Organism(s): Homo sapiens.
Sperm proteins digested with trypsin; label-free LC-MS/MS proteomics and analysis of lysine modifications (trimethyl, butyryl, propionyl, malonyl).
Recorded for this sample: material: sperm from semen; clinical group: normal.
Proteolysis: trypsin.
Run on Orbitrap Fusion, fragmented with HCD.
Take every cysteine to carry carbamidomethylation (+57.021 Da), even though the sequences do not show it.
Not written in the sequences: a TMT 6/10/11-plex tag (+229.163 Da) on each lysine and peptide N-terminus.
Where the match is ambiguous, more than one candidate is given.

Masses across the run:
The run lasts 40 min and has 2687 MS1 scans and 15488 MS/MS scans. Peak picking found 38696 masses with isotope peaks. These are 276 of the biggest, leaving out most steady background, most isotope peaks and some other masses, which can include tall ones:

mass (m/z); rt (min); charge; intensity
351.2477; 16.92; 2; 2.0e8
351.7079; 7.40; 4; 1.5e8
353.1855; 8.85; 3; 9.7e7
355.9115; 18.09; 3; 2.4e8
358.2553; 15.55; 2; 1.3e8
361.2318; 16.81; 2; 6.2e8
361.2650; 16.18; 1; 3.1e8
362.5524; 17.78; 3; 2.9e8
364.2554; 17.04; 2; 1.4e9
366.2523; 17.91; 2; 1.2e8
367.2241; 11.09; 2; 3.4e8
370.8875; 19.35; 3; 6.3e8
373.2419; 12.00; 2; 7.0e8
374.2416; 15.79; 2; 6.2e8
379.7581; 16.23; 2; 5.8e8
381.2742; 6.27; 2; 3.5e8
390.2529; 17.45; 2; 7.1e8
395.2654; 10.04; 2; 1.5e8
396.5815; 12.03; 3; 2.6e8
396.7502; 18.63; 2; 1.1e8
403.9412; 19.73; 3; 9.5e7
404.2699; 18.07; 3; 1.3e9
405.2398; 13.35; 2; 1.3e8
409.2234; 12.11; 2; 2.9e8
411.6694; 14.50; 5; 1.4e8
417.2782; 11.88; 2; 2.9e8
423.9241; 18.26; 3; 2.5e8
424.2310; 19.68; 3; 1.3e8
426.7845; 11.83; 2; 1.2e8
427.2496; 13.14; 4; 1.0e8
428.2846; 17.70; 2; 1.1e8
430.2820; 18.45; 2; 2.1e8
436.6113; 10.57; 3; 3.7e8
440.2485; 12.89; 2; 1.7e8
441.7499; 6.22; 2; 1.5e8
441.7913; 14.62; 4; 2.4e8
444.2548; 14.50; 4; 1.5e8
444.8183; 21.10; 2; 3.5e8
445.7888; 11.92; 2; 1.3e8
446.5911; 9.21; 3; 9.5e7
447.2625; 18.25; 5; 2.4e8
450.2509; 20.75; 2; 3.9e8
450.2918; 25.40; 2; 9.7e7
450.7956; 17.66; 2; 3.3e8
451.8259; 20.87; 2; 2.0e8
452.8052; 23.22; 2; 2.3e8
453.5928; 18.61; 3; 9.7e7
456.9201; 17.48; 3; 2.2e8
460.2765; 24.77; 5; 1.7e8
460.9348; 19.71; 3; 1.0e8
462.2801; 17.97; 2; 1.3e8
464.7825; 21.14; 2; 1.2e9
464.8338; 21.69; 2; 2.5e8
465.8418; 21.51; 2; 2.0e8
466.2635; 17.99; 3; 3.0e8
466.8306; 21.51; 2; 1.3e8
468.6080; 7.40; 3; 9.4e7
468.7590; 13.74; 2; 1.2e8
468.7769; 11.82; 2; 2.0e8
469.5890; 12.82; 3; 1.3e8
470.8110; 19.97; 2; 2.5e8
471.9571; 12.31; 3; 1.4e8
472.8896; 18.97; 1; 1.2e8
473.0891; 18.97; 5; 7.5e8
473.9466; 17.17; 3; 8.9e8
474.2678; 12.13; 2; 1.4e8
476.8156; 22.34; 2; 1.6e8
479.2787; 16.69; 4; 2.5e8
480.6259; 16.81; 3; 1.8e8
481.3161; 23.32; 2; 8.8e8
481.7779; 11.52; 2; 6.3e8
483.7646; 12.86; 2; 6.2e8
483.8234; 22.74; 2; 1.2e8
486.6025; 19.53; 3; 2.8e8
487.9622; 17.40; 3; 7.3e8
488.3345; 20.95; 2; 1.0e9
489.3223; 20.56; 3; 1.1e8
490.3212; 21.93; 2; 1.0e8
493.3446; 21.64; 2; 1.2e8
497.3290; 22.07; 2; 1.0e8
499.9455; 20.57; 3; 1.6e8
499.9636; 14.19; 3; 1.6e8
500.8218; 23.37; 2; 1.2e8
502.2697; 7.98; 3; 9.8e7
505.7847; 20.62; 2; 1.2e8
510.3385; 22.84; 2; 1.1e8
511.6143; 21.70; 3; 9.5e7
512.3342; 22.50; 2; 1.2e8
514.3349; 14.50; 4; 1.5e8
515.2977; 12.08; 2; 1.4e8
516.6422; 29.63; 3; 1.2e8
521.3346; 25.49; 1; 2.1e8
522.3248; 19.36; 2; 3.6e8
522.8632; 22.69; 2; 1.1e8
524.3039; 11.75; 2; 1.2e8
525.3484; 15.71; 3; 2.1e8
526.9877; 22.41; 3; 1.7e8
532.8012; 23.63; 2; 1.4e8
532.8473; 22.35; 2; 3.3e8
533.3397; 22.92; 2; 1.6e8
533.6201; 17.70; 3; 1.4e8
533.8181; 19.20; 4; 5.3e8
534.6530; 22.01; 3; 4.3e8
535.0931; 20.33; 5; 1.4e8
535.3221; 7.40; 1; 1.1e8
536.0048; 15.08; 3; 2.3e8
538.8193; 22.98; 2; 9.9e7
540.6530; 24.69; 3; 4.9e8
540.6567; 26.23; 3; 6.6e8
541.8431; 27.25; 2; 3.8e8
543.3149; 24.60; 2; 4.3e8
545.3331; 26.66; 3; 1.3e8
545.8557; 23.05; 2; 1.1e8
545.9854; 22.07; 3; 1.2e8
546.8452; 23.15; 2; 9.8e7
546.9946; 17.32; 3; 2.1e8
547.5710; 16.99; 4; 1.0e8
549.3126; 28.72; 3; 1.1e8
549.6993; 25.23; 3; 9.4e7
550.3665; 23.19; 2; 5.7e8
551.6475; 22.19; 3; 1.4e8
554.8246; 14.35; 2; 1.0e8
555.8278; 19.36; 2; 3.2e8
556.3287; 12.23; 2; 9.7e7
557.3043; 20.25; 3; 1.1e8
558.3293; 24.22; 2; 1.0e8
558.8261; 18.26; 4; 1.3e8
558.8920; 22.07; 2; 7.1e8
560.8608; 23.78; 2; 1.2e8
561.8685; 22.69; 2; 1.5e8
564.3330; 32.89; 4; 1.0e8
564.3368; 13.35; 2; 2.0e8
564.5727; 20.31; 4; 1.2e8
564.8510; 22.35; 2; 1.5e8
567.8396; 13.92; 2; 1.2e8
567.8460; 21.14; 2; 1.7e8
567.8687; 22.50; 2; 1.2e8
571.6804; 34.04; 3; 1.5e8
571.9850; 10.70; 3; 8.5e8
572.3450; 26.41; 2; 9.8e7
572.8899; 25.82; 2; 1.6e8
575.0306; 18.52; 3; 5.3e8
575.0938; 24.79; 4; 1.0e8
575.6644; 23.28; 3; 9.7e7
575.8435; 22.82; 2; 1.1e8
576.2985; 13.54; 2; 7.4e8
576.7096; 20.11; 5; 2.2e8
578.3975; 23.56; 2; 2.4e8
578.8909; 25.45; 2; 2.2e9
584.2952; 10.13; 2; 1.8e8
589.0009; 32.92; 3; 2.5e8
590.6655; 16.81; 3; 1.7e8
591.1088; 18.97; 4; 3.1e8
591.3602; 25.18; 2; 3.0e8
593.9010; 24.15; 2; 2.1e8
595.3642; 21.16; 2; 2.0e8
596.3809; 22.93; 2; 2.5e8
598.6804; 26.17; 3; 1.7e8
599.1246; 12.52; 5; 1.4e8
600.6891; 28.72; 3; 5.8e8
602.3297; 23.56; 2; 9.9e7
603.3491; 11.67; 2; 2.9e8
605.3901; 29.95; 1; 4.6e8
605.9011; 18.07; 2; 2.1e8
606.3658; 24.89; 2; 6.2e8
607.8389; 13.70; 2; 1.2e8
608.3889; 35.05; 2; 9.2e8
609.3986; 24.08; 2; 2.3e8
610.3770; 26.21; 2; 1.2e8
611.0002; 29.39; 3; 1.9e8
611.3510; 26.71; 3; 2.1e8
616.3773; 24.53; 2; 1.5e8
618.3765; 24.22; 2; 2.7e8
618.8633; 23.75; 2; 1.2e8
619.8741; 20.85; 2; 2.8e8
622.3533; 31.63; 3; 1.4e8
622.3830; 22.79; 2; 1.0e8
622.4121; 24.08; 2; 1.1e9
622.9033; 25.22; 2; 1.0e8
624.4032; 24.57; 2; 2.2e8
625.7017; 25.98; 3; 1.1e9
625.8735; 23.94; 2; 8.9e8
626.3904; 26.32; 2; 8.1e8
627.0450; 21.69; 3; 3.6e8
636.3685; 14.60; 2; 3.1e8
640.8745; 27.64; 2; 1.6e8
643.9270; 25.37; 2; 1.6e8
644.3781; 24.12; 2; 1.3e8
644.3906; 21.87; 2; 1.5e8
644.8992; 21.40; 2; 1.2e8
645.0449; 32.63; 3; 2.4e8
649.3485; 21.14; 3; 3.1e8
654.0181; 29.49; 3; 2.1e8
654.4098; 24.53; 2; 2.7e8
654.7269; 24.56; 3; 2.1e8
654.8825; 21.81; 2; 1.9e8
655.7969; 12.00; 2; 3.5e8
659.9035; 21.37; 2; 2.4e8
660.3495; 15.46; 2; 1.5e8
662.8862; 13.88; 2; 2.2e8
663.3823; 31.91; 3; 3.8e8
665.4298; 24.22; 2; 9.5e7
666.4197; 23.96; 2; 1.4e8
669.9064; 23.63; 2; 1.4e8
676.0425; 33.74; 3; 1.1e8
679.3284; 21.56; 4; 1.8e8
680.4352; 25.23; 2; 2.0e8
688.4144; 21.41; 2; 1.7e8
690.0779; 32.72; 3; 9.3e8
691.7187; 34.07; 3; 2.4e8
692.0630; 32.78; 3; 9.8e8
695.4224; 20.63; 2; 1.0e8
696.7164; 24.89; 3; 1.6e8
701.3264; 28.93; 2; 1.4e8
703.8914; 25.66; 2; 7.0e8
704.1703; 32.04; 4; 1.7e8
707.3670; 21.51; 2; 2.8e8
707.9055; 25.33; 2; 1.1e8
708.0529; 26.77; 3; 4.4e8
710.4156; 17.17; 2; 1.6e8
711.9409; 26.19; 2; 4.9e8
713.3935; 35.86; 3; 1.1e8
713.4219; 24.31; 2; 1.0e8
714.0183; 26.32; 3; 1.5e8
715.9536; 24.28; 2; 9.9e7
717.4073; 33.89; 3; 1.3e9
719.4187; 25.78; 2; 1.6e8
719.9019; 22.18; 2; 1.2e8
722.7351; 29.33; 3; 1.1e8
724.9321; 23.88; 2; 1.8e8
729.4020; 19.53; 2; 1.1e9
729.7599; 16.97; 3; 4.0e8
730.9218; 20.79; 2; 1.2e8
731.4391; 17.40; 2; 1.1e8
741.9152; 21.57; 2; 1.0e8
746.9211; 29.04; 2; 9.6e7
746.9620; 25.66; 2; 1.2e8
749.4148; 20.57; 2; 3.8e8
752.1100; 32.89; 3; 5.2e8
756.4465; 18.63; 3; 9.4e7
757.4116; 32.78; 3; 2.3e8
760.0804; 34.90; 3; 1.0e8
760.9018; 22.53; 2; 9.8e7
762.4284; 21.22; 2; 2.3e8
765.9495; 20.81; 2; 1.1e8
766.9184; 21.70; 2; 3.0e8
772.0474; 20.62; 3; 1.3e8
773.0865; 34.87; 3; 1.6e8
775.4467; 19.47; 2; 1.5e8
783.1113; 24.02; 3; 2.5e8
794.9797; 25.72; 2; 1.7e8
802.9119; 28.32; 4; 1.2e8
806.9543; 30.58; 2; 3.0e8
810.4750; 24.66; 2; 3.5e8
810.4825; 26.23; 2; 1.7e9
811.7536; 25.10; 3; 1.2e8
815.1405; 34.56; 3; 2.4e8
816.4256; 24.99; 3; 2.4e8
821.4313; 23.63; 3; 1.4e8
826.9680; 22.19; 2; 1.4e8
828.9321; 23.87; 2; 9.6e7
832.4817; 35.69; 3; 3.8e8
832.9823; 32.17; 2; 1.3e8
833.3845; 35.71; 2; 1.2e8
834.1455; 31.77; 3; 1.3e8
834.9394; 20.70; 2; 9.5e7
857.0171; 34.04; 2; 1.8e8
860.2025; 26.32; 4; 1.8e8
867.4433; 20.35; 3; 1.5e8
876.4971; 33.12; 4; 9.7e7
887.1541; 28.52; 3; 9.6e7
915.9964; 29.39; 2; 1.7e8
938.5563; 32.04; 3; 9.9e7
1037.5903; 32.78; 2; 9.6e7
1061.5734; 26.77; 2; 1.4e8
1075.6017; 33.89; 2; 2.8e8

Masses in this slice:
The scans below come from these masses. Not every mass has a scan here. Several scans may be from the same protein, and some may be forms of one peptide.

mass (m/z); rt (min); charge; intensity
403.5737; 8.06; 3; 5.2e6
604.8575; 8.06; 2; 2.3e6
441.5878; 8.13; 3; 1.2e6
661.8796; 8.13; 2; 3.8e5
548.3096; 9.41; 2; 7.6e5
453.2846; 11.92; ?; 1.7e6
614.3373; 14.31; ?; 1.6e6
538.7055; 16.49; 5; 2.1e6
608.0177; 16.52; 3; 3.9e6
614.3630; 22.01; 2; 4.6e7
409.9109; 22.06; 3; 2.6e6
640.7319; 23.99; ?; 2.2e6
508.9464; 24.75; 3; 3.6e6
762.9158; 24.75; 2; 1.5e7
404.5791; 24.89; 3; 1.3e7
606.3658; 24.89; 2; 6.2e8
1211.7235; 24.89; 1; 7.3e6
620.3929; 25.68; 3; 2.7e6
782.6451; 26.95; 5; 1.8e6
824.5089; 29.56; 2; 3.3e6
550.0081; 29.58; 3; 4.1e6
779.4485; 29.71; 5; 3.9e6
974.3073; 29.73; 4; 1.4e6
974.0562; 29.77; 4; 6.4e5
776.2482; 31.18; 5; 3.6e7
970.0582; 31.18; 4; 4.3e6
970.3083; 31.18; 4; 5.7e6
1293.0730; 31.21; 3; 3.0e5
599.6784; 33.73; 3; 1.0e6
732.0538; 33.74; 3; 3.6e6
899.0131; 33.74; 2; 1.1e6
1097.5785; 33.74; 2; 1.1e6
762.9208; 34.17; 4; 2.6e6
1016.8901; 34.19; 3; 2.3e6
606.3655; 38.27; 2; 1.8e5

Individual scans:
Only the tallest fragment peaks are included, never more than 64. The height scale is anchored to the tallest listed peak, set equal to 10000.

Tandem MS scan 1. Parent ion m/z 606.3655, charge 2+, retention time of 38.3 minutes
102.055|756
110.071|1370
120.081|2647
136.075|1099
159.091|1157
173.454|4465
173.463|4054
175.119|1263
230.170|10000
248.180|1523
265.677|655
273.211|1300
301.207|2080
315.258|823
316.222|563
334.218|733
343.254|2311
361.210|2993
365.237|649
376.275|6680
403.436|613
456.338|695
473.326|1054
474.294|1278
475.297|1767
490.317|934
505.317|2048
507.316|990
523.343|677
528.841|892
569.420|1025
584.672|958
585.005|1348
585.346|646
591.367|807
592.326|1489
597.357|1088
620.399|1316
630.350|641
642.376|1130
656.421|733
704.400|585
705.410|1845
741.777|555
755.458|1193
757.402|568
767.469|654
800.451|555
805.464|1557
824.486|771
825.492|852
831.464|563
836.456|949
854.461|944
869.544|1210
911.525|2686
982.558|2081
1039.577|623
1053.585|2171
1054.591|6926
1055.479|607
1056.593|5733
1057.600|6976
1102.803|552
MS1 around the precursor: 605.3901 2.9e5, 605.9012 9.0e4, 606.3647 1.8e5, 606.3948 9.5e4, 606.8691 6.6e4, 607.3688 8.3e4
Proposed peptides: {"ASGFLMK": 0.99}
Source protein: Phosphoglycerate kinase 2 (PGK2, P07205)
Ions assigned: 120.081 [immonium F], 230.170 [whole tag], 273.211 [a1], 301.207 [b1], 376.275 [y1], 507.316 [y2], 592.326 [b4], 597.357 [precursor-H2O²⁺], 620.399 [y3], 705.410 [b5], 767.469 [y4], 824.486 [y5], 836.456 [b6], 911.525 [y6]

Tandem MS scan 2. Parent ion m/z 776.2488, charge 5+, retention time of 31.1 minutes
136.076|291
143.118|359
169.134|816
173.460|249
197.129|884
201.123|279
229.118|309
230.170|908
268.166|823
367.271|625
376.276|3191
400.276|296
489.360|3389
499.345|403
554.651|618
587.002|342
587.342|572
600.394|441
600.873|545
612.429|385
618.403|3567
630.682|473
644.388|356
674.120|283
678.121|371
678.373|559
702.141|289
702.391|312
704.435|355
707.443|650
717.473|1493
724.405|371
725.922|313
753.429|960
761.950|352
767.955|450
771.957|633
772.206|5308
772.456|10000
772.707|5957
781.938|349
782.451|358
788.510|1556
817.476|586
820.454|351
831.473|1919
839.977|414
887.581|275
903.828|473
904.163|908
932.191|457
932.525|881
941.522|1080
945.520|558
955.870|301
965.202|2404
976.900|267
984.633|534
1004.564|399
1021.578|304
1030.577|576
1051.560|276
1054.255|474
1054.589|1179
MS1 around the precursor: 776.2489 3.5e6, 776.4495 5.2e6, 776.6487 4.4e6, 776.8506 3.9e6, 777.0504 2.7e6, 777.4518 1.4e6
Proposed peptides: {"AVVLMSHLGRPDGVPMPDKYSLAPVAVELK": 0.99}
Source protein: Phosphoglycerate kinase 2 (PGK2, P07205)
Ions assigned: 136.076 [immonium Y], 169.134 [int(VP-CO)], 197.129 [int(VP)], 201.123 [int(SL)], 229.118 [int(VE)], 230.170 [whole tag], 268.166 [int(APV)], 376.276 [y1], 400.276 [b2], 489.360 [y2], 499.345 [b3], 554.651 [b14³⁺], 587.002 [b15³⁺], 587.342 [b15³⁺ M+1], 600.394 [y3-H2O], 612.429 [b4], 618.403 [y3], 630.682 [b16³⁺], 717.473 [y4], 753.429 [b12²⁺], 772.456 [y17³⁺], 781.938 [b13²⁺], 788.510 [y5], 831.473 [b14²⁺], 887.581 [y6], 903.828 [b21³⁺], 904.163 [b21³⁺ M+1], 941.522 [b22³⁺], 945.520 [b16²⁺], 965.202 [b23³⁺], 984.633 [y7], 1030.577 [b25³⁺], 1051.560 [b18²⁺], 1054.255 [b26³⁺], 1054.589 [b26³⁺ M+1]

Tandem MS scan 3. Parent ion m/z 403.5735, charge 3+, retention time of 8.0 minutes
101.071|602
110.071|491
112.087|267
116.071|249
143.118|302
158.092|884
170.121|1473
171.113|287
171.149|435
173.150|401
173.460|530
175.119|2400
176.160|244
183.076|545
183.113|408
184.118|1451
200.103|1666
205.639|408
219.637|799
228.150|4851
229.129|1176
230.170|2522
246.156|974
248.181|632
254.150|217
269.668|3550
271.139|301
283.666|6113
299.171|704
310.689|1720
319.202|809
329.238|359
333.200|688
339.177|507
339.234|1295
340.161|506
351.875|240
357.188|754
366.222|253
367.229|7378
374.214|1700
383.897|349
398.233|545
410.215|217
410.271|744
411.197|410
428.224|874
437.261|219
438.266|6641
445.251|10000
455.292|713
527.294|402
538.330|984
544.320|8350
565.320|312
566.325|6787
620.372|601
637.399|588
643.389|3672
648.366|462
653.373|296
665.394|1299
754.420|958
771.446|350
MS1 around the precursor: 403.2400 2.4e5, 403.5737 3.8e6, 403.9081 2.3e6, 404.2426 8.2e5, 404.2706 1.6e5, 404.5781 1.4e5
Proposed peptides: {"HAQVVAQAR": 0.99}
Source protein: Phosphoglycerate kinase 2 (PGK2, P07205)
Ions assigned: 101.071 [immonium Q], 110.071 [immonium H], 112.087 [immonium R-NH3], 143.118 [int(VA-CO)], 158.092 [y1-NH3], 171.113 [int(VA)], 175.119 [y1], 184.118 [b1²⁺], 200.103 [int(AQ)], 219.637 [b2²⁺], 229.129 [y2-NH3], 230.170 [whole tag], 246.156 [y2], 271.139 [int(AQA)], 283.666 [b3²⁺], 299.171 [int(AQV)], 333.200 [b4²⁺], 339.234 [a1], 357.188 [y3-NH3], 367.229 [b1], 374.214 [y3], 410.271 [a2], 428.224 [y4-NH3], 438.266 [b2], 445.251 [y4], 527.294 [y5-NH3], 538.330 [a3], 544.320 [y5], 566.325 [b3], 637.399 [a4], 643.389 [y6], 648.366 [b4-NH3], 665.394 [b4], 754.420 [y7-NH3], 771.446 [y7]

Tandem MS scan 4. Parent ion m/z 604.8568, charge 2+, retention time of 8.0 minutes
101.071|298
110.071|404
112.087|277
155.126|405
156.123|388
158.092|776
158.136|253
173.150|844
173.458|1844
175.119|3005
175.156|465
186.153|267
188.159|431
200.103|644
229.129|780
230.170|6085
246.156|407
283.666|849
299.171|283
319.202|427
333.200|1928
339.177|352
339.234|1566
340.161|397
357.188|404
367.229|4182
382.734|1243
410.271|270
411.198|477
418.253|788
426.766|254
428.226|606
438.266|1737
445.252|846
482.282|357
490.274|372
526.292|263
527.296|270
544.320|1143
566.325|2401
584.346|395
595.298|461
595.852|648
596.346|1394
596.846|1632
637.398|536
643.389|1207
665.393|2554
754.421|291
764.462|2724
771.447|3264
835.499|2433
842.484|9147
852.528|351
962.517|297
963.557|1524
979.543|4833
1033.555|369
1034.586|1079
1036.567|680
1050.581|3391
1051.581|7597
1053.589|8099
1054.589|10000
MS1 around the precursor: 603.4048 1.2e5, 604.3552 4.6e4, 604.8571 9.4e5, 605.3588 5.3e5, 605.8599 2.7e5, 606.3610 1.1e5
Same neutral mass as scan 3, in a different charge state and at about the same time. Shared peaks include that scan's b4, b4²⁺, y1, y2, y4, y5, y6 and y7.
Proposed peptides: {"HAQVVAQAR": 0.99}
Source protein: Phosphoglycerate kinase 2 (PGK2, P07205)
Ions assigned: 101.071 [immonium Q], 110.071 [immonium H], 112.087 [immonium R-NH3], 158.092 [y1-NH3], 175.119 [y1], 200.103 [int(AQ)], 229.129 [y2-NH3], 230.170 [whole tag], 246.156 [y2], 299.171 [int(AQV)], 333.200 [b4²⁺], 339.234 [a1], 357.188 [y3-NH3], 367.229 [b1], 382.734 [b5²⁺], 410.271 [a2], 418.253 [b6²⁺], 428.226 [y4-NH3], 438.266 [b2], 445.252 [y4], 482.282 [b7²⁺], 527.296 [y5-NH3], 544.320 [y5], 566.325 [b3], 595.852 [precursor-H2O²⁺], 596.346 [precursor-NH3²⁺], 596.846 [precursor-NH3²⁺ M+1], 637.398 [a4], 643.389 [y6], 665.393 [b4], 754.421 [y7-NH3], 764.462 [b5], 771.447 [y7], 835.499 [b6], 842.484 [y8], 963.557 [b7], 1034.586 [b8]

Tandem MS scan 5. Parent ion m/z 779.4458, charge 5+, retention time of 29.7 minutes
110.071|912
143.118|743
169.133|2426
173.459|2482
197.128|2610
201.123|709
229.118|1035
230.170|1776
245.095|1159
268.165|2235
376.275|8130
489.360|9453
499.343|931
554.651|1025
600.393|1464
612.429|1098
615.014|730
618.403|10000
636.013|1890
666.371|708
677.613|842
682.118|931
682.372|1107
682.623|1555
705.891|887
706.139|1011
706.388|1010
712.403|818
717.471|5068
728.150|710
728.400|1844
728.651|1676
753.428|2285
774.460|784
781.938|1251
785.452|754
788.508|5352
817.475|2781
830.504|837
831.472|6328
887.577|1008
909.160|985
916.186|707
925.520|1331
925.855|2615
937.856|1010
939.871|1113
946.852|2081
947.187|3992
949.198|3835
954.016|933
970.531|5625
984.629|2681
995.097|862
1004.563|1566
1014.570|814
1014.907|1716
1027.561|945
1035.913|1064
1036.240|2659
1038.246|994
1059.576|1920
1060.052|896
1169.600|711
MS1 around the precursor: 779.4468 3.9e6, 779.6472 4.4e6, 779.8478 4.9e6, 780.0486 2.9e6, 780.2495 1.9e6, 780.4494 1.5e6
Against scan 2, the neutral mass is about 15.99 Da heavier. Shared peaks include that scan's b14³⁺, y1, y2, y3, y4, y5, y6 and y7. Shifted by that mass, divided by the ion's charge: that scan's b16³⁺ to 636.013, b21³⁺ to 909.160, b22³⁺ to 946.852, b23³⁺ to 970.531, b25³⁺ to 1035.913.
Proposed peptides: {"AVVLMSHLGRPDGVPM(ox)PDKYSLAPVAVELK": 0.99}
Source protein: Phosphoglycerate kinase 2 (PGK2, P07205)
Ions assigned: 110.071 [immonium H], 169.133 [int(VP-CO)], 197.128 [int(VP)], 201.123 [int(SL)], 229.118 [int(VE)], 230.170 [whole tag], 245.095 [int(PM(ox))], 268.165 [int(APV)], 376.275 [y1], 489.360 [y2], 499.343 [b3], 554.651 [b14³⁺], 600.393 [y3-H2O], 612.429 [b4], 618.403 [y3], 636.013 [b16³⁺], 717.471 [y4], 753.428 [b12²⁺], 781.938 [b13²⁺], 788.508 [y5], 830.504 [b6], 831.472 [b14²⁺], 887.577 [y6], 909.160 [b21³⁺], 946.852 [b22³⁺], 947.187 [b22³⁺ M+1], 970.531 [b23³⁺], 984.629 [y7], 1035.913 [b25³⁺], 1036.240 [b25³⁺ M+1]

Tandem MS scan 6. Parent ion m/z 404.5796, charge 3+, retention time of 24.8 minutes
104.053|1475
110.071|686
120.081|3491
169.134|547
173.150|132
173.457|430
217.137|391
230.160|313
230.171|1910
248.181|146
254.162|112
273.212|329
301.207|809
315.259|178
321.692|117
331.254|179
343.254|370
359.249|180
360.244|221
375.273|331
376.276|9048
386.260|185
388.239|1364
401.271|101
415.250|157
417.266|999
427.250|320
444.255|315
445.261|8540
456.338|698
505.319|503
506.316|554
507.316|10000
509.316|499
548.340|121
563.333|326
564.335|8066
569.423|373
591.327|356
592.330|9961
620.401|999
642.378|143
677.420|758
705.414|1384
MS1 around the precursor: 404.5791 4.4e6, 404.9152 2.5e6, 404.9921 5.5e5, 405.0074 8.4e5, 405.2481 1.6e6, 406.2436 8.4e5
The same neutral mass as scan 1, in a different charge state, but 13 min earlier. Shared peaks include scan 1's b1, b4, b5, y1, y2 and y3.
Proposed peptides: {"ASGFLMK": 0.99}
Source protein: Phosphoglycerate kinase 2 (PGK2, P07205)
Ions assigned: 104.053 [immonium M], 120.081 [immonium F], 230.171 [whole tag], 254.162 [y2²⁺], 273.212 [a1], 301.207 [b1], 359.249 [y1-NH3], 360.244 [a2], 376.276 [y1], 388.239 [b2], 417.266 [a3], 427.250 [b3-H2O], 445.261 [b3], 507.316 [y2], 564.335 [a4], 592.330 [b4], 620.401 [y3], 677.420 [a5], 705.414 [b5]

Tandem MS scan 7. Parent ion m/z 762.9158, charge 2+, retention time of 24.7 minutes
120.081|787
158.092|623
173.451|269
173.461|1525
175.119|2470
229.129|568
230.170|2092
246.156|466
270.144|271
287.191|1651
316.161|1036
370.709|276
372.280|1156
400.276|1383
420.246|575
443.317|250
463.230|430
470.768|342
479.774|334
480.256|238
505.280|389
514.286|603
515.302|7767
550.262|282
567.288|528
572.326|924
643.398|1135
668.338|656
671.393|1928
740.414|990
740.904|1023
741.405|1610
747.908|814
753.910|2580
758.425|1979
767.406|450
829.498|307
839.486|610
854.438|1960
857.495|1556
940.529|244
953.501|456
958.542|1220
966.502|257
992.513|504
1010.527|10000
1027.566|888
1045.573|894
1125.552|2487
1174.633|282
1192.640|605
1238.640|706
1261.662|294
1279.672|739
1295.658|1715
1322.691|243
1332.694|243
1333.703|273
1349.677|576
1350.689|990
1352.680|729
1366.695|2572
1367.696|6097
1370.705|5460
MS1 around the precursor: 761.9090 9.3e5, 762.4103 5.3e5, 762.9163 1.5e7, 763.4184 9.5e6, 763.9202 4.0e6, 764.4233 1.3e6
Proposed peptides: {"GIDGVSVTSFSAR": 0.99}
Source protein: NIF3-like protein 1 (NIF3L1, Q9GZT8)
Ions assigned: 120.081 [immonium F], 158.092 [y1-NH3], 175.119 [y1], 229.129 [y2-NH3], 230.170 [whole tag], 246.156 [y2], 287.191 [b1], 316.161 [y3-NH3], 372.280 [a2], 400.276 [b2], 463.230 [y4-NH3], 480.256 [y4], 515.302 [b3], 550.262 [y5-NH3], 567.288 [y5], 572.326 [b4], 643.398 [a5], 668.338 [y6], 671.393 [b5], 740.414 [b6-H2O], 753.910 [precursor-H2O²⁺], 758.425 [b6], 767.406 [y7], 829.498 [a7], 839.486 [b7-H2O], 854.438 [y8], 857.495 [b7], 940.529 [b8-H2O], 953.501 [y9], 958.542 [b8], 992.513 [y10-H2O], 1010.527 [y10], 1027.566 [b9-H2O], 1045.573 [b9], 1125.552 [y11], 1174.633 [b10-H2O], 1192.640 [b10], 1238.640 [y12], 1261.662 [b11-H2O], 1279.672 [b11], 1332.694 [b12-H2O], 1333.703 [b12-H2O M+1]

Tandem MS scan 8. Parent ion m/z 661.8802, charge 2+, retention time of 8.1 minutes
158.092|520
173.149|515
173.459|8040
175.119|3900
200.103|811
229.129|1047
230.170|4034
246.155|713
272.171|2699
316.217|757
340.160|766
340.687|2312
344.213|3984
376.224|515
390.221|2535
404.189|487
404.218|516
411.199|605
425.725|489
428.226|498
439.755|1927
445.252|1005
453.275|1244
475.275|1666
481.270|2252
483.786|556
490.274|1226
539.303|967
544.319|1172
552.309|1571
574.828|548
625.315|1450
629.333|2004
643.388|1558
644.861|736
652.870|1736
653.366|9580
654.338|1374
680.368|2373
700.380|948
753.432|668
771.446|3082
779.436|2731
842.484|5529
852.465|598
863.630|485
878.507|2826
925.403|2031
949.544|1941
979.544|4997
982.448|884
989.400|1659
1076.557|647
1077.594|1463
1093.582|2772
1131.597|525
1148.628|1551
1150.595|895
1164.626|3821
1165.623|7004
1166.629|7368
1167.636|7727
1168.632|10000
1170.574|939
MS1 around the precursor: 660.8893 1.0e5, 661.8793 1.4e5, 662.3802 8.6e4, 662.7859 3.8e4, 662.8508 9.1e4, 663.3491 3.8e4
Relative to scan 4, the neutral mass is about 114.05 Da heavier. Shared peaks include scan 4's y1, y2, y4, y5, y6, y7 and y8. Shifted by that mass, divided by the ion's charge: that scan's b1 to 481.270 (b2 here), b2 to 552.309 (b3 here), b3 to 680.368 (b4 here), b4 to 779.436 (b5 here), b4²⁺ to 390.221 (b5²⁺ here).
Proposed peptides: {"NHAQVVAQAR": 0.99}
Source protein: Phosphoglycerate kinase 2 (PGK2, P07205)
Ions assigned: 158.092 [y1-NH3], 175.119 [y1], 200.103 [int(AQ)], 229.129 [y2-NH3], 230.170 [whole tag], 246.155 [y2], 316.217 [a1], 344.213 [b1], 390.221 [b5²⁺], 428.226 [y4-NH3], 439.755 [b6²⁺], 445.252 [y4], 453.275 [a2], 475.275 [b7²⁺], 481.270 [b2], 490.274 [y9²⁺], 539.303 [b8²⁺], 544.319 [y5], 552.309 [b3], 574.828 [b9²⁺], 643.388 [y6], 652.870 [precursor-H2O²⁺], 653.366 [precursor-NH3²⁺], 680.368 [b4], 771.446 [y7], 779.436 [b5], 842.484 [y8], 878.507 [b6], 949.544 [b7], 979.544 [y9], 1077.594 [b8], 1131.597 [b9-NH3], 1148.628 [b9]

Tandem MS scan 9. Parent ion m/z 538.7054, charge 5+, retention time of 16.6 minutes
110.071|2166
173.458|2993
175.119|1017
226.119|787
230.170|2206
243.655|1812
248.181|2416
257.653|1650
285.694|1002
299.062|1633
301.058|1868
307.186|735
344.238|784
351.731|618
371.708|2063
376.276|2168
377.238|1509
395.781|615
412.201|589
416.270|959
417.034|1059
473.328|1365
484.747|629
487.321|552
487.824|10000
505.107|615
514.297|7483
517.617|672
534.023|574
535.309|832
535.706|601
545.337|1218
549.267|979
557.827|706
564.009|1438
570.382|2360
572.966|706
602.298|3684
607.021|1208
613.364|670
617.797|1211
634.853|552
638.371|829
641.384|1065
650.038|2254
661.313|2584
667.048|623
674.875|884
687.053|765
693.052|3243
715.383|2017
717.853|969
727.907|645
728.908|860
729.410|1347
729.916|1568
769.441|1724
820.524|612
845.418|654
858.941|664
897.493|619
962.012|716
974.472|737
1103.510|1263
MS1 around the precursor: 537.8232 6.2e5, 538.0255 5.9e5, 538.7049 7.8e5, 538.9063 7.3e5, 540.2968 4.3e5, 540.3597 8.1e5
Proposed peptides: {"FHVEEEGKGQ(deam)DPSGKK": 0.90}
Source protein: Phosphoglycerate kinase 2 (PGK2, P07205)
Ions assigned: 110.071 [immonium H], 230.170 [whole tag], 257.653 [b2²⁺], 307.186 [b3²⁺], 371.708 [b4²⁺], 376.276 [y1], 377.238 [b1], 395.781 [y3²⁺], 487.824 [y5²⁺], 514.297 [b2], 545.337 [y6²⁺], 564.009 [y10³⁺], 607.021 [y11³⁺], 613.364 [b3], 638.371 [y8²⁺], 650.038 [y12³⁺], 693.052 [y13³⁺]

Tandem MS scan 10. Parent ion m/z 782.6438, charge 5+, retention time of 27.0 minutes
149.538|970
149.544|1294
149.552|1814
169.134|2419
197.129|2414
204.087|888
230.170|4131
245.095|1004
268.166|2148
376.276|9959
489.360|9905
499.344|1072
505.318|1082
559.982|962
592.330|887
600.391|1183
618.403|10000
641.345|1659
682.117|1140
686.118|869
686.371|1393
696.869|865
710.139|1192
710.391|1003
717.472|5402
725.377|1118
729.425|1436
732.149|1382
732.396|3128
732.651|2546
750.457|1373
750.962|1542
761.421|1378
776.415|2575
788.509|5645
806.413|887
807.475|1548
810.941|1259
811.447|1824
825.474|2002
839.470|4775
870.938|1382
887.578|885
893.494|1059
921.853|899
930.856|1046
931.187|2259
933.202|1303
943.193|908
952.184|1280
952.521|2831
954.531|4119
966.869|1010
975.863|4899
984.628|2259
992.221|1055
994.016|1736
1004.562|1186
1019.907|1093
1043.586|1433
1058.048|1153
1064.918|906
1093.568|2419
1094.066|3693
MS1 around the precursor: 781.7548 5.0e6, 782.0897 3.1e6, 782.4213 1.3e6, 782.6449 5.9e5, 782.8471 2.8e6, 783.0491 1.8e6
Compared with scan 5, the neutral mass is about 15.99 Da heavier. The peaks in common include that scan's b3, y1, y2, y3, y4, y5, y6 and y7. Shifted by that mass, divided by the ion's charge: scan 5's b12²⁺ to 761.421, b14²⁺ to 839.470, b14³⁺ to 559.982, b16³⁺ to 641.345, b22³⁺ to 952.184.
Proposed peptides: {"AVVLM(ox)SHLGRPDGVPM(ox)PDKYSLAPVAVELK": 0.90}
Source protein: Phosphoglycerate kinase 2 (PGK2, P07205)
Ions assigned: 169.134 [int(VP-CO)], 197.129 [int(VP)], 230.170 [whole tag], 245.095 [int(PM(ox))], 268.166 [int(APV)], 376.276 [y1], 489.360 [y2], 499.344 [b3], 559.982 [b14³⁺], 592.330 [b15³⁺], 600.391 [y3-H2O], 618.403 [y3], 641.345 [b16³⁺], 717.472 [y4], 761.421 [b12²⁺], 788.509 [y5], 839.470 [b14²⁺], 887.578 [y6], 952.184 [b22³⁺], 952.521 [b22³⁺ M+1], 975.863 [b23³⁺], 984.628 [y7], 1064.918 [b26³⁺]

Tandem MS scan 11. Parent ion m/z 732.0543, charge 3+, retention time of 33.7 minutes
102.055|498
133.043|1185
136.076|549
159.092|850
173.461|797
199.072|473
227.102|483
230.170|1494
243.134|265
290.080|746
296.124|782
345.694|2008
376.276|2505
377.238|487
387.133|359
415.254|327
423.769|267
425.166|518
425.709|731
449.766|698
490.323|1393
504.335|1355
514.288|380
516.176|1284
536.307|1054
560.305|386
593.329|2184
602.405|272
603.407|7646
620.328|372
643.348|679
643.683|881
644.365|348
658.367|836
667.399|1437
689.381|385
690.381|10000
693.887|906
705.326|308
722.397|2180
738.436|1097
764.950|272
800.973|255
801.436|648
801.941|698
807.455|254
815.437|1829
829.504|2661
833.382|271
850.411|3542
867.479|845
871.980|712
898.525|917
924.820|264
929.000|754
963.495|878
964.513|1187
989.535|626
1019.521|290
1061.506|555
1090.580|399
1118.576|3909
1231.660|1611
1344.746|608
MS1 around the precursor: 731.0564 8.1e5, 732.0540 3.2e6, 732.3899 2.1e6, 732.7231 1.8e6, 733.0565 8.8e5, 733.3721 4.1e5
Proposed peptides: {"FLLPECELLCPGCK": 0.99}
Source protein: WD repeat-containing protein 19 (WDR19, Q8NEZ3)
Ions assigned: 102.055 [immonium E], 133.043 [immonium C(cam)], 227.102 [int(PE)], 230.170 [whole tag], 243.134 [int(EL)], 290.080 [int(EC)], 345.694 [y4²⁺], 376.276 [y1], 377.238 [b1], 387.133 [int(PEC)], 425.709 [y5²⁺], 490.323 [b2], 516.176 [int(PECE)], 536.307 [y2], 593.329 [y3], 603.407 [b3], 690.381 [y4], 829.504 [b5], 833.382 [y5-NH3], 850.411 [y5], 963.495 [y6], 989.535 [b6], 1090.580 [a7], 1118.576 [b7], 1231.660 [b8], 1344.746 [b9]

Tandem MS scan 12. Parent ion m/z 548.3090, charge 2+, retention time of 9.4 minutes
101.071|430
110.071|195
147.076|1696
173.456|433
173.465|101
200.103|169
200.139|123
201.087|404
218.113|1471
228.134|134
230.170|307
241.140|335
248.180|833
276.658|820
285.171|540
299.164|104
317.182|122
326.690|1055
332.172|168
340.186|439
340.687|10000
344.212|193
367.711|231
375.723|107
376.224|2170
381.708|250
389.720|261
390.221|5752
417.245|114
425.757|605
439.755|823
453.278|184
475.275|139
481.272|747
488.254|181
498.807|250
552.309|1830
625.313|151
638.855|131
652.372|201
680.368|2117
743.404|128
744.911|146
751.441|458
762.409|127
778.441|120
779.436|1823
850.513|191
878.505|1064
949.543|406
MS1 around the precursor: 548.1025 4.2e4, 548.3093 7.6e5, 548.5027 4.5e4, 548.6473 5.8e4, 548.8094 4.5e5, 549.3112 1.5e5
Compared with scan 8, the neutral mass is about 227.14 Da lighter. The peaks in common include that scan's b3, b4, b5, b5²⁺, b6, b6²⁺, b7 and b7²⁺. Moved by the same mass: scan 8's y4 to 218.113 (y2 here), y5 to 317.182 (y3 here).
Proposed peptides: {"NHAQVVAQ": 0.99}
Source protein: Phosphoglycerate kinase 2 (PGK2, P07205)
Ions assigned: 101.071 [immonium Q], 110.071 [immonium H], 147.076 [y1], 200.103 [y2-H2O], 200.139 [int(QV-CO)], 201.087 [y2-NH3], 218.113 [y2], 228.134 [int(QV)], 230.170 [whole tag], 317.182 [y3], 332.172 [b4-NH3²⁺], 340.687 [b4²⁺], 344.212 [b1], 381.708 [b5-NH3²⁺], 390.221 [b5²⁺], 439.755 [b6²⁺], 453.278 [a2], 475.275 [b7²⁺], 481.272 [b2], 552.309 [b3], 652.372 [a4], 680.368 [b4], 751.441 [a5], 762.409 [b5-NH3], 779.436 [b5], 850.513 [a6], 878.505 [b6], 949.543 [b7]

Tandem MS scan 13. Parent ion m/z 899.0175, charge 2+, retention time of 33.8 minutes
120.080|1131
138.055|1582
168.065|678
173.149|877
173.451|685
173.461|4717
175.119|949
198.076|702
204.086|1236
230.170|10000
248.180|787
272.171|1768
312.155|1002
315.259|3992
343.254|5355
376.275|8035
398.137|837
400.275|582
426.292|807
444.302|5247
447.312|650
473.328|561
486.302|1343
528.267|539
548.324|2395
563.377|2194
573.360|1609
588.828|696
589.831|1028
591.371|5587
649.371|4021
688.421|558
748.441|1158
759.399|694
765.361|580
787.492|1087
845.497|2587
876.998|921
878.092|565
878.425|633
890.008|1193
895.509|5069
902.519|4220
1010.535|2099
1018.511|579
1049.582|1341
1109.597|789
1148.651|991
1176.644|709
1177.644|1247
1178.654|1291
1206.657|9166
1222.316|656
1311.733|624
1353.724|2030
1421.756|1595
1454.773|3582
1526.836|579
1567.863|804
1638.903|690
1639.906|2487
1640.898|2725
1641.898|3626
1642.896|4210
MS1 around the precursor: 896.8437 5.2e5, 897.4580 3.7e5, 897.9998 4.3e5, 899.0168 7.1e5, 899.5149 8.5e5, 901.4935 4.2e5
Proposed peptides: {"ITFPVDFVTGDK": 0.99}
Source protein: Phosphoglycerate kinase 2 (PGK2, P07205)
Ions assigned: 120.080 [immonium F], 230.170 [whole tag], 312.155 [int(PVD)], 315.259 [a1], 343.254 [b1], 376.275 [y1], 426.292 [b2-H2O], 444.302 [b2], 548.324 [y3], 563.377 [a3], 573.360 [b3-H2O], 591.371 [b3], 649.371 [y4], 688.421 [b4], 748.441 [y5], 787.492 [b5], 890.008 [precursor-H2O²⁺], 895.509 [y6], 902.519 [b6], 1010.535 [y7], 1049.582 [b7], 1109.597 [y8], 1148.651 [b8], 1206.657 [y9], 1353.724 [y10], 1421.756 [b11], 1454.773 [y11]

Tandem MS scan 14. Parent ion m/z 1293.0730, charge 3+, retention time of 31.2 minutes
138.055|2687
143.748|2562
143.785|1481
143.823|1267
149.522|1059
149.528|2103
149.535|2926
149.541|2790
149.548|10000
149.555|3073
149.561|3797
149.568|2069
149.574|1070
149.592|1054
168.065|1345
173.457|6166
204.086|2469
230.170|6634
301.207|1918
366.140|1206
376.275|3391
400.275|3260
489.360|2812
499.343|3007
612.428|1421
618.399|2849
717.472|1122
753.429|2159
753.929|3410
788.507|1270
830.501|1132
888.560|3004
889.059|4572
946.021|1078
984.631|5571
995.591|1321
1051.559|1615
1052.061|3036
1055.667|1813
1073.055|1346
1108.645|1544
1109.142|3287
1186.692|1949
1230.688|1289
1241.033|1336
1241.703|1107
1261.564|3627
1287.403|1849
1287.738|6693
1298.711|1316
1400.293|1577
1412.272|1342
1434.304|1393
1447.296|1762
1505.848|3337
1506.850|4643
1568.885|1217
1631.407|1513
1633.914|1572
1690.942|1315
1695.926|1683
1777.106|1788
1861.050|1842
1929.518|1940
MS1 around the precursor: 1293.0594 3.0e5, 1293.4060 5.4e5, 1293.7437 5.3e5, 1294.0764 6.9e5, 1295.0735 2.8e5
The same neutral mass as scan 2, in a different charge state and at about the same time. Shared peaks include that scan's b12²⁺, b18²⁺, y1, y2, y3, y4, y5 and y7.
Proposed peptides: {"AVVLMSHLGRPDGVPMPDKYSLAPVAVELK": 0.99}
Source protein: Phosphoglycerate kinase 2 (PGK2, P07205)
Ions assigned: 230.170 [whole tag], 301.207 [b1], 376.275 [y1], 400.275 [b2], 489.360 [y2], 499.343 [b3], 612.428 [b4], 618.399 [y3], 717.472 [y4], 753.429 [b12²⁺], 753.929 [b12²⁺ M+1], 788.507 [y5], 830.501 [b6], 888.560 [y12²⁺], 889.059 [y12²⁺ M+1], 984.631 [y7], 1051.559 [b18²⁺], 1052.061 [b18²⁺ M+1], 1055.667 [y8], 1108.645 [y16²⁺], 1109.142 [y16²⁺ M+1], 1186.692 [y18²⁺], 1287.403 [precursor-NH3³⁺], 1287.738 [precursor-NH3³⁺ M+1], 1447.296 [b23²⁺], 1505.848 [b12], 1506.850 [b12 M+1]

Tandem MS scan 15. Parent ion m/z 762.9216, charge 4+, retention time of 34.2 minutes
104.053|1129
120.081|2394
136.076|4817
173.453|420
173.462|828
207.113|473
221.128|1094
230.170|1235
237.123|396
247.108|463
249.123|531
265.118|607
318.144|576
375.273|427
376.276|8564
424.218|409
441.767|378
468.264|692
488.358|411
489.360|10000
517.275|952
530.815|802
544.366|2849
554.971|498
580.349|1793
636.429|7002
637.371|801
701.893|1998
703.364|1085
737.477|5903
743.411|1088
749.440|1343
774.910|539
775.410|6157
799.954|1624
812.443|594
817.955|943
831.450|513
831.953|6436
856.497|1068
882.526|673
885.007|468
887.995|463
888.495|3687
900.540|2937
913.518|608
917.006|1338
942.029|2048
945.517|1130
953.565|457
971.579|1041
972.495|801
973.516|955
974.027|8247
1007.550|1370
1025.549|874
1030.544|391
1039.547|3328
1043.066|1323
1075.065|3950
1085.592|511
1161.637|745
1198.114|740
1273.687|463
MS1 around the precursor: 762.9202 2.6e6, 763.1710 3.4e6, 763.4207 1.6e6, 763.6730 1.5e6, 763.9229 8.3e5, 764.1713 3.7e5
Proposed peptides: {"NMLDKVNEM(ox)IIGGGMAYTFLK": 0.99}
Source protein: Phosphoglycerate kinase 2 (PGK2, P07205)
Ions assigned: 104.053 [immonium M], 120.081 [immonium F], 136.076 [immonium Y], 221.128 [int(TF-CO)], 230.170 [whole tag], 237.123 [int(YT-CO)], 247.108 [int(YT-H2O)], 249.123 [int(TF)], 265.118 [int(YT)], 376.276 [y1], 441.767 [y5-H2O²⁺], 489.360 [y2], 530.815 [b5²⁺], 580.349 [b6²⁺], 636.429 [y3], 637.371 [b7²⁺], 701.893 [b8²⁺], 703.364 [b4], 737.477 [y4], 775.410 [b9²⁺], 831.953 [b10²⁺], 882.526 [y5-H2O], 888.495 [b11²⁺], 900.540 [y5], 917.006 [b12²⁺], 945.517 [b13²⁺], 953.565 [y6-H2O], 971.579 [y6], 974.027 [b14²⁺], 1030.544 [b15-H2O²⁺], 1039.547 [b15²⁺], 1075.065 [b16²⁺], 1085.592 [y7-NH3], 1198.114 [b18-H2O²⁺], 1273.687 [y10]

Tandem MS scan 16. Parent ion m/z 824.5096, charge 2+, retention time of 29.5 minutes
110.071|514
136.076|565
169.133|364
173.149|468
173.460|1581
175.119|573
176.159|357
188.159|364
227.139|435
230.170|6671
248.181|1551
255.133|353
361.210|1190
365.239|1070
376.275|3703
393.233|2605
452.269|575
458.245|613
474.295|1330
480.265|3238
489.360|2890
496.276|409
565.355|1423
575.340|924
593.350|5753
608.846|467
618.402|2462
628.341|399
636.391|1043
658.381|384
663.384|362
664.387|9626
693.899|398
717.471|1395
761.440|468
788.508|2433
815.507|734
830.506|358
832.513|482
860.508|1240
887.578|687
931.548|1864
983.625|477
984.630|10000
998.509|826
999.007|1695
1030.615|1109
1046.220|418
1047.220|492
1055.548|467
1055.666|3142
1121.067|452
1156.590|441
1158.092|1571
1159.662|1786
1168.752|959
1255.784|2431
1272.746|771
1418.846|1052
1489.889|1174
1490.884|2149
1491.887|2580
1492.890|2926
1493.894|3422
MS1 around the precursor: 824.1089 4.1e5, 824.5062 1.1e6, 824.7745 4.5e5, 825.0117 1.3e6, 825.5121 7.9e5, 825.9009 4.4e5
Relative to scan 14, this peptide measures about 2229.19 Da lighter. Shared peaks include that scan's y1, y2, y3, y4, y5, y7 and y8.
Proposed peptides: {"YSLAPVAVELK": 0.99}
Source protein: Phosphoglycerate kinase 2 (PGK2, P07205)
Ions assigned: 136.076 [immonium Y], 230.170 [whole tag], 365.239 [a1], 376.275 [y1], 393.233 [b1], 452.269 [a2], 480.265 [b2], 489.360 [y2], 496.276 [int(PVAVE)], 565.355 [a3], 575.340 [b3-H2O], 593.350 [b3], 618.402 [y3], 636.391 [a4], 664.387 [b4], 717.471 [y4], 761.440 [b5], 788.508 [y5], 815.507 [precursor-H2O²⁺], 832.513 [a6], 860.508 [b6], 887.578 [y6], 931.548 [b7], 984.630 [y7], 1030.615 [b8], 1055.666 [y8], 1159.662 [b9], 1168.752 [y9], 1255.784 [y10], 1272.746 [b10]

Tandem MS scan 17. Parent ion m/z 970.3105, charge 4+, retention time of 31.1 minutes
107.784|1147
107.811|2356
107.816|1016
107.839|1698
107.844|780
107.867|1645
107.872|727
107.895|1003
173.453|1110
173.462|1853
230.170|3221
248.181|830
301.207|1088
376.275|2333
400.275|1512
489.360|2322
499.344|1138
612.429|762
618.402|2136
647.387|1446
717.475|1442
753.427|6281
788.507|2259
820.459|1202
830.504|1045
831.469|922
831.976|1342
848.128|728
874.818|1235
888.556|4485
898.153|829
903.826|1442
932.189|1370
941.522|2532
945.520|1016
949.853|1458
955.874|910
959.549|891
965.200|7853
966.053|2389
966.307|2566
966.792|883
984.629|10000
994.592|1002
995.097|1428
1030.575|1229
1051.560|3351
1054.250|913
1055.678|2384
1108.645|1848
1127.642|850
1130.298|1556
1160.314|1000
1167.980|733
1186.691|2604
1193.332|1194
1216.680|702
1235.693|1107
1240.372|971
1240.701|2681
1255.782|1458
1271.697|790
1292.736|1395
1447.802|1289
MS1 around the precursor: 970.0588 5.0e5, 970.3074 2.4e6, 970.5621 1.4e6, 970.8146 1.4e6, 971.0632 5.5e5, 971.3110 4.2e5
Proposed peptides: {"AVVLMSHLGRPDGVPMPDKYSLAPVAVELK as its M+1 isotope": 0.99}
Source protein: Phosphoglycerate kinase 2 (PGK2, P07205)
Ions assigned: 230.170 [whole tag], 301.207 [b1], 376.275 [y1], 400.275 [b2], 489.360 [y2], 499.344 [b3], 612.429 [b4], 618.402 [y3], 647.387 [b10²⁺], 717.475 [y4], 753.427 [b12²⁺], 788.507 [y5], 820.459 [b19³⁺], 830.504 [b6], 831.469 [b14²⁺], 831.976 [b14²⁺ M+1], 874.818 [b20³⁺], 888.556 [y12²⁺], 903.826 [b21³⁺], 941.522 [b22³⁺], 945.520 [b16²⁺], 965.200 [b23³⁺], 984.629 [y7], 994.592 [y14²⁺], 995.097 [y14²⁺ M+1], 1030.575 [b25³⁺], 1051.560 [b18²⁺], 1054.250 [b26³⁺], 1055.678 [y8], 1108.645 [y16²⁺], 1130.298 [b28³⁺], 1167.980 [b29³⁺], 1186.691 [y18²⁺], 1235.693 [y19-NH3²⁺], 1255.782 [y10], 1292.736 [y20²⁺]

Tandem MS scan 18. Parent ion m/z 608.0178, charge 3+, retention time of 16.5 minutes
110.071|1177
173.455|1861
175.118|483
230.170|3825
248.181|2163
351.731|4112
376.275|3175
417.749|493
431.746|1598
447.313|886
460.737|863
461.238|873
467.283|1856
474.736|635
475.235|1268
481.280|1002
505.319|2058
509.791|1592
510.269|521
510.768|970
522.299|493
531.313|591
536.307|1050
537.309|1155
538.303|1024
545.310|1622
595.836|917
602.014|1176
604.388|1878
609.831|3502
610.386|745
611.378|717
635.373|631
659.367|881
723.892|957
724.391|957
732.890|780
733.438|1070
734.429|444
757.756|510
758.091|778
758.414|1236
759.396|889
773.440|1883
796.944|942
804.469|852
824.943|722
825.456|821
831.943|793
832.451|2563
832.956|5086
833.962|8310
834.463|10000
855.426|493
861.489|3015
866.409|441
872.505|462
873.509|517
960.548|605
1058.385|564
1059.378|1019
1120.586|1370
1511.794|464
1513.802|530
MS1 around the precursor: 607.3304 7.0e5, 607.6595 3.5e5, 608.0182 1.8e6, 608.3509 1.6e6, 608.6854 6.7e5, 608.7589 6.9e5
Proposed peptides: {"KDCVGAEVEK": 0.99}
Source protein: Phosphoglycerate kinase 2 (PGK2, P07205)
Ions assigned: 230.170 [whole tag], 351.731 [b2²⁺], 376.275 [y1], 431.746 [b3²⁺], 481.280 [b4²⁺], 505.319 [y2], 509.791 [b5²⁺], 536.307 [b6-H2O²⁺], 545.310 [b6²⁺], 602.014 [precursor-H2O³⁺], 604.388 [y3], 609.831 [b7²⁺], 659.367 [b8²⁺], 723.892 [b9²⁺], 724.391 [b9²⁺ M+1], 804.469 [y5], 861.489 [y6], 960.548 [y7], 1120.586 [y8]

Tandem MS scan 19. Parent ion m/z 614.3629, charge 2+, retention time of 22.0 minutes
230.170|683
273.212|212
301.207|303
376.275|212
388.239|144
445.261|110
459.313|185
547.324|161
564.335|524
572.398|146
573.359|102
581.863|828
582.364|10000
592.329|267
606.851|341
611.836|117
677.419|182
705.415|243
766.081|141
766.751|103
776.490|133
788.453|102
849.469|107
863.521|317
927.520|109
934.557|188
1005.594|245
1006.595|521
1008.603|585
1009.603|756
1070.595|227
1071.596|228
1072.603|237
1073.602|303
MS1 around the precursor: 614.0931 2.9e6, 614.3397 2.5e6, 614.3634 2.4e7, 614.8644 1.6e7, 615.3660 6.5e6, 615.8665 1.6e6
Against scan 6, this peptide measures about 15.99 Da heavier. Shared peaks include that scan's b1, b2, b3, b4, b5 and y1.
Proposed peptides: {"ASGFLM(ox)K": 0.90}
Source protein: Phosphoglycerate kinase 2 (PGK2, P07205)
Ions assigned: 230.170 [whole tag], 273.212 [a1], 301.207 [b1], 376.275 [y1], 388.239 [b2], 445.261 [b3], 459.313 [y2-CH4SO], 564.335 [a4], 572.398 [y3-CH4SO], 582.364 [precursor-CH4SO²⁺], 592.329 [b4], 677.419 [a5], 705.415 [b5], 776.490 [y5-CH4SO], 788.453 [b6-CH4SO], 863.521 [y6-CH4SO], 927.520 [y6]

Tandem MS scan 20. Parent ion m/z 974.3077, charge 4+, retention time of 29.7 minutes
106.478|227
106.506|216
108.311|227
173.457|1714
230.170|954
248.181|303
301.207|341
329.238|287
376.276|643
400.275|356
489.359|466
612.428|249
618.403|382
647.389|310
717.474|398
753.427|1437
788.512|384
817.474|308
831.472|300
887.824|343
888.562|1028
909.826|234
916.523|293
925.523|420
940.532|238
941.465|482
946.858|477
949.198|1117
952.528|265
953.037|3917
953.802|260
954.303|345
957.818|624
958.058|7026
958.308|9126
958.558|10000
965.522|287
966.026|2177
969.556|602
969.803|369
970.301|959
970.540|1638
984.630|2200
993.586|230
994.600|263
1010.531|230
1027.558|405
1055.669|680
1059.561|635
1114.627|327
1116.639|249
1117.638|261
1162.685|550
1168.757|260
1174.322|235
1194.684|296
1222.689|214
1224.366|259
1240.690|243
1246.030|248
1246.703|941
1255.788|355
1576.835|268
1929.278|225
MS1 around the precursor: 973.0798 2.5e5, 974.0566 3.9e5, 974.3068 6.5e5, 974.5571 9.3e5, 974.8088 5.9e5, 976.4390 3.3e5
Proposed peptides: {"AVVLMSHLGRPDGVPM(ox)PDKYSLAPVAVELK as its M+1 isotope": 0.95}
Source protein: Phosphoglycerate kinase 2 (PGK2, P07205)
Ions assigned: 230.170 [whole tag], 301.207 [b1], 376.276 [y1], 400.275 [b2], 489.359 [y2], 612.428 [b4], 618.403 [y3], 647.389 [b10²⁺], 717.474 [y4], 753.427 [b12²⁺], 788.512 [y5], 831.472 [b14²⁺], 888.562 [y12²⁺], 946.858 [b22³⁺], 958.058 [precursor-CH4SO⁴⁺], 958.308 [precursor-CH4SO⁴⁺ M+1], 958.558 [precursor-CH4SO⁴⁺ M+2], 969.556 [precursor-H2O⁴⁺], 969.803 [precursor-NH3⁴⁺], 970.540 [b23³⁺], 984.630 [y7], 994.600 [y14²⁺], 1055.669 [y8], 1059.561 [b18²⁺], 1116.639 [y16²⁺], 1162.685 [y18-CH4SO²⁺], 1168.757 [y9], 1194.684 [y18²⁺], 1255.788 [y10]

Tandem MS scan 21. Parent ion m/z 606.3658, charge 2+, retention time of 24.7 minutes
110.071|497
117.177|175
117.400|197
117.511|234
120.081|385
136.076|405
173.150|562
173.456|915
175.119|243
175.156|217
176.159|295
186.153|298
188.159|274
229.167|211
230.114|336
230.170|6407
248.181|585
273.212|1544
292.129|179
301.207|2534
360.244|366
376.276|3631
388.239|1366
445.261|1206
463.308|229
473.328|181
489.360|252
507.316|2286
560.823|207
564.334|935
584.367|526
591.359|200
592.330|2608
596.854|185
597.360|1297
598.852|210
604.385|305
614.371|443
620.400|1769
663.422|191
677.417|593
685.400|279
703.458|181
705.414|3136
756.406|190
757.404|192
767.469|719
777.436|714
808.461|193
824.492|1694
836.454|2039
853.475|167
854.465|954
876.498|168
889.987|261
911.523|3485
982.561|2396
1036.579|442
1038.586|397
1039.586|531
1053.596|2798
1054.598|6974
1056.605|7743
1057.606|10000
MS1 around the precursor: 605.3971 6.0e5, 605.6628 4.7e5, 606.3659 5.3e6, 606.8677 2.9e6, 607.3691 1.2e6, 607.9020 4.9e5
The same neutral mass as scan 6, in a different charge state and at about the same time. The peaks in common include that scan's b1, b2, b3, b4, b5, y1, y2 and y3.
Proposed peptides: {"ASGFLMK": 0.99}
Source protein: Phosphoglycerate kinase 2 (PGK2, P07205)
Ions assigned: 120.081 [immonium F], 230.170 [whole tag], 273.212 [a1], 292.129 [int(SGF)], 301.207 [b1], 360.244 [a2], 376.276 [y1], 388.239 [b2], 445.261 [b3], 507.316 [y2], 564.334 [a4], 592.330 [b4], 597.360 [precursor-H2O²⁺], 620.400 [y3], 677.417 [a5], 705.414 [b5], 767.469 [y4], 808.461 [a6], 824.492 [y5], 836.454 [b6], 911.523 [y6]

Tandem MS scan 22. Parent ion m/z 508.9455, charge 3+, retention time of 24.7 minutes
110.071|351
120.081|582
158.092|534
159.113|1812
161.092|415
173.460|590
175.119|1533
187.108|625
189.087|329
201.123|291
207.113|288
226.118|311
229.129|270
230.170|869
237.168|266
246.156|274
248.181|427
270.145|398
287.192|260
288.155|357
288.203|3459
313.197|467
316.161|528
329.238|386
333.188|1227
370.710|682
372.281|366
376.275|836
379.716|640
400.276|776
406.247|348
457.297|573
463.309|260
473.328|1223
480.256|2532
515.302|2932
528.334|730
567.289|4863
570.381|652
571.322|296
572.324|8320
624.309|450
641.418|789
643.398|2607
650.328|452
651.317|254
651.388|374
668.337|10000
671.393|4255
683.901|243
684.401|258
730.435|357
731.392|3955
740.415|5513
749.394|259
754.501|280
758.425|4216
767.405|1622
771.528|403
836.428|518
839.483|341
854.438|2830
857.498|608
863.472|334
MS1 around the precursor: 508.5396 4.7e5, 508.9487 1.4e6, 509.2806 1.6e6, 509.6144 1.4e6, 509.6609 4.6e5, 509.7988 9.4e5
The same neutral mass as scan 7, in a different charge state and at about the same time. Recurring here: scan 7's b7, y1, y2, y4, y5, y6, y7 and y8.
Proposed peptides: {"GIDGVSVTSFSAR": 0.99}
Source protein: NIF3-like protein 1 (NIF3L1, Q9GZT8)
Ions assigned: 120.081 [immonium F], 158.092 [y1-NH3], 159.113 [int(VS-CO)], 161.092 [int(TS-CO)], 175.119 [y1], 187.108 [int(VS)], 189.087 [int(TS)], 201.123 [int(VT)], 229.129 [y2-NH3], 230.170 [whole tag], 246.156 [y2], 270.145 [int(SVT-H2O)], 287.192 [b1], 288.155 [int(SVT)], 316.161 [y3-NH3], 333.188 [y3], 372.281 [a2], 400.276 [b2], 480.256 [y4], 515.302 [b3], 567.289 [y5], 572.324 [b4], 643.398 [a5], 650.328 [y6-H2O], 668.337 [y6], 671.393 [b5], 730.435 [a6], 740.415 [b6-H2O], 749.394 [y7-H2O], 758.425 [b6], 767.405 [y7], 836.428 [y8-H2O], 839.483 [b7-H2O], 854.438 [y8], 857.498 [b7]

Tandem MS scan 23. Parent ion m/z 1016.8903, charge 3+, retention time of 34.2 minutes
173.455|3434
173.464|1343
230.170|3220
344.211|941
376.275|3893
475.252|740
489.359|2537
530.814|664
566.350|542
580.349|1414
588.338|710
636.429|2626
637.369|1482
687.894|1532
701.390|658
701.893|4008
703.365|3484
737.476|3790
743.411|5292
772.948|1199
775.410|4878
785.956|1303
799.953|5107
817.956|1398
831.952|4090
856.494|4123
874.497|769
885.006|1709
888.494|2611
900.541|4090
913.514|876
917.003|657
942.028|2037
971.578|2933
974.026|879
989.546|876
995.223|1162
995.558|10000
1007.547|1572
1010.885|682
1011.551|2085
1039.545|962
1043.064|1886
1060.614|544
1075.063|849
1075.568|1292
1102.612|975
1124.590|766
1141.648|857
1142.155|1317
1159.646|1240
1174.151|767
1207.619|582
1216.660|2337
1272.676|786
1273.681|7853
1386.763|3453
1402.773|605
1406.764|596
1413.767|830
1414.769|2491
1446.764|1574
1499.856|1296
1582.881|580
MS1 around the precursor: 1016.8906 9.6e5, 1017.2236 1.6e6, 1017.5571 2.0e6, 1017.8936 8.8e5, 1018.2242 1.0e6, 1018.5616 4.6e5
The same neutral mass as scan 15, in a different charge state and at about the same time. Shared peaks include scan 15's b16²⁺, y1, y2, y3, y4, y5, y6 and y10.
Proposed peptides: {"NMLDKVNEM(ox)IIGGGMAYTFLK": 0.99}
Source protein: Phosphoglycerate kinase 2 (PGK2, P07205)
Ions assigned: 230.170 [whole tag], 344.211 [b1], 376.275 [y1], 475.252 [b2], 489.359 [y2], 530.814 [b5²⁺], 580.349 [b6²⁺], 588.338 [b3], 636.429 [y3], 637.369 [b7²⁺], 701.893 [b8²⁺], 703.365 [b4], 737.476 [y4], 775.410 [b9²⁺], 831.952 [b10²⁺], 888.494 [b11²⁺], 900.541 [y5], 917.003 [b12²⁺], 971.578 [y6], 974.026 [b14²⁺], 995.558 [precursor-CH4SO³⁺], 1010.885 [precursor-H2O³⁺], 1039.545 [b15²⁺], 1060.614 [b5], 1075.063 [b16²⁺], 1075.568 [b16²⁺ M+1], 1102.612 [y7], 1159.646 [y8], 1216.660 [y9], 1273.681 [y10], 1386.763 [y11], 1402.773 [b8], 1499.856 [y12], 1582.881 [y13-CH4SO]

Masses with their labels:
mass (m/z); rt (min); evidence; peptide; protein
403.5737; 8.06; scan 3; HAQVVAQAR; PGK2
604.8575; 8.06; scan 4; HAQVVAQAR; PGK2
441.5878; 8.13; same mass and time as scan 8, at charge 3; NHAQVVAQAR; PGK2
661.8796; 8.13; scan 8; NHAQVVAQAR; PGK2
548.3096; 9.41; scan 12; NHAQVVAQ; PGK2
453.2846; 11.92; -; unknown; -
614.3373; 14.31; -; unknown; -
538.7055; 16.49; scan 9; FHVEEEGKGQ(deam)DPSGKK; PGK2
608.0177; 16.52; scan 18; KDCVGAEVEK; PGK2
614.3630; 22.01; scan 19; ASGFLM(ox)K; PGK2
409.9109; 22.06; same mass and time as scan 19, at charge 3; ASGFLM(ox)K; PGK2
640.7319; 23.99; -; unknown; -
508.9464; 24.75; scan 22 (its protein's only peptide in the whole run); GIDGVSVTSFSAR; NIF3L1 (rests on one peptide)
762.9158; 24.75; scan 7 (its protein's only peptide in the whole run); GIDGVSVTSFSAR; NIF3L1 (rests on one peptide)
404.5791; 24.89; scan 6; ASGFLMK; PGK2
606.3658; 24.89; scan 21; ASGFLMK; PGK2
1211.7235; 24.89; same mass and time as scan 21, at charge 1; ASGFLMK; PGK2
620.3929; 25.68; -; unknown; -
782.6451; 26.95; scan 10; AVVLM(ox)SHLGRPDGVPM(ox)PDKYSLAPVAVELK; PGK2
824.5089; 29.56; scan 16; YSLAPVAVELK; PGK2
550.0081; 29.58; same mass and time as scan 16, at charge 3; YSLAPVAVELK; PGK2
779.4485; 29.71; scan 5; AVVLMSHLGRPDGVPM(ox)PDKYSLAPVAVELK; PGK2
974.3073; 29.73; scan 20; AVVLMSHLGRPDGVPM(ox)PDKYSLAPVAVELK as its M+1 isotope; PGK2
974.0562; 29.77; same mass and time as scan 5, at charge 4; AVVLMSHLGRPDGVPM(ox)PDKYSLAPVAVELK; PGK2
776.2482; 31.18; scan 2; AVVLMSHLGRPDGVPMPDKYSLAPVAVELK; PGK2
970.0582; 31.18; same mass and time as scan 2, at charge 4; AVVLMSHLGRPDGVPMPDKYSLAPVAVELK; PGK2
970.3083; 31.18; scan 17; AVVLMSHLGRPDGVPMPDKYSLAPVAVELK as its M+1 isotope; PGK2
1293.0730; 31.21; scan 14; AVVLMSHLGRPDGVPMPDKYSLAPVAVELK; PGK2
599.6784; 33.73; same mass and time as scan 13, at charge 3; ITFPVDFVTGDK; PGK2
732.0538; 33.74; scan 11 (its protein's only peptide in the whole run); FLLPECELLCPGCK; WDR19 (rests on one peptide)
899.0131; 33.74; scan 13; ITFPVDFVTGDK; PGK2
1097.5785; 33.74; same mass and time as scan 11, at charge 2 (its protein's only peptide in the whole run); FLLPECELLCPGCK; WDR19 (rests on one peptide)
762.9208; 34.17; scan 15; NMLDKVNEM(ox)IIGGGMAYTFLK; PGK2
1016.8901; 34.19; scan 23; NMLDKVNEM(ox)IIGGGMAYTFLK; PGK2
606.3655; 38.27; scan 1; ASGFLMK; PGK2

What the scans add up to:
- Scans 1, 2, 3, 4, 5, 6, 8, 9, 10, 12, 13, 14, 15, 16, 17, 18, 19, 20, 21 and 23: 10 peptides of Phosphoglycerate kinase 2 (PGK2, P07205). These scans cover residues 57-86, 97-106, 124-139, 185-191, 226-246, 280-291 and 323-332 of its 417 residues.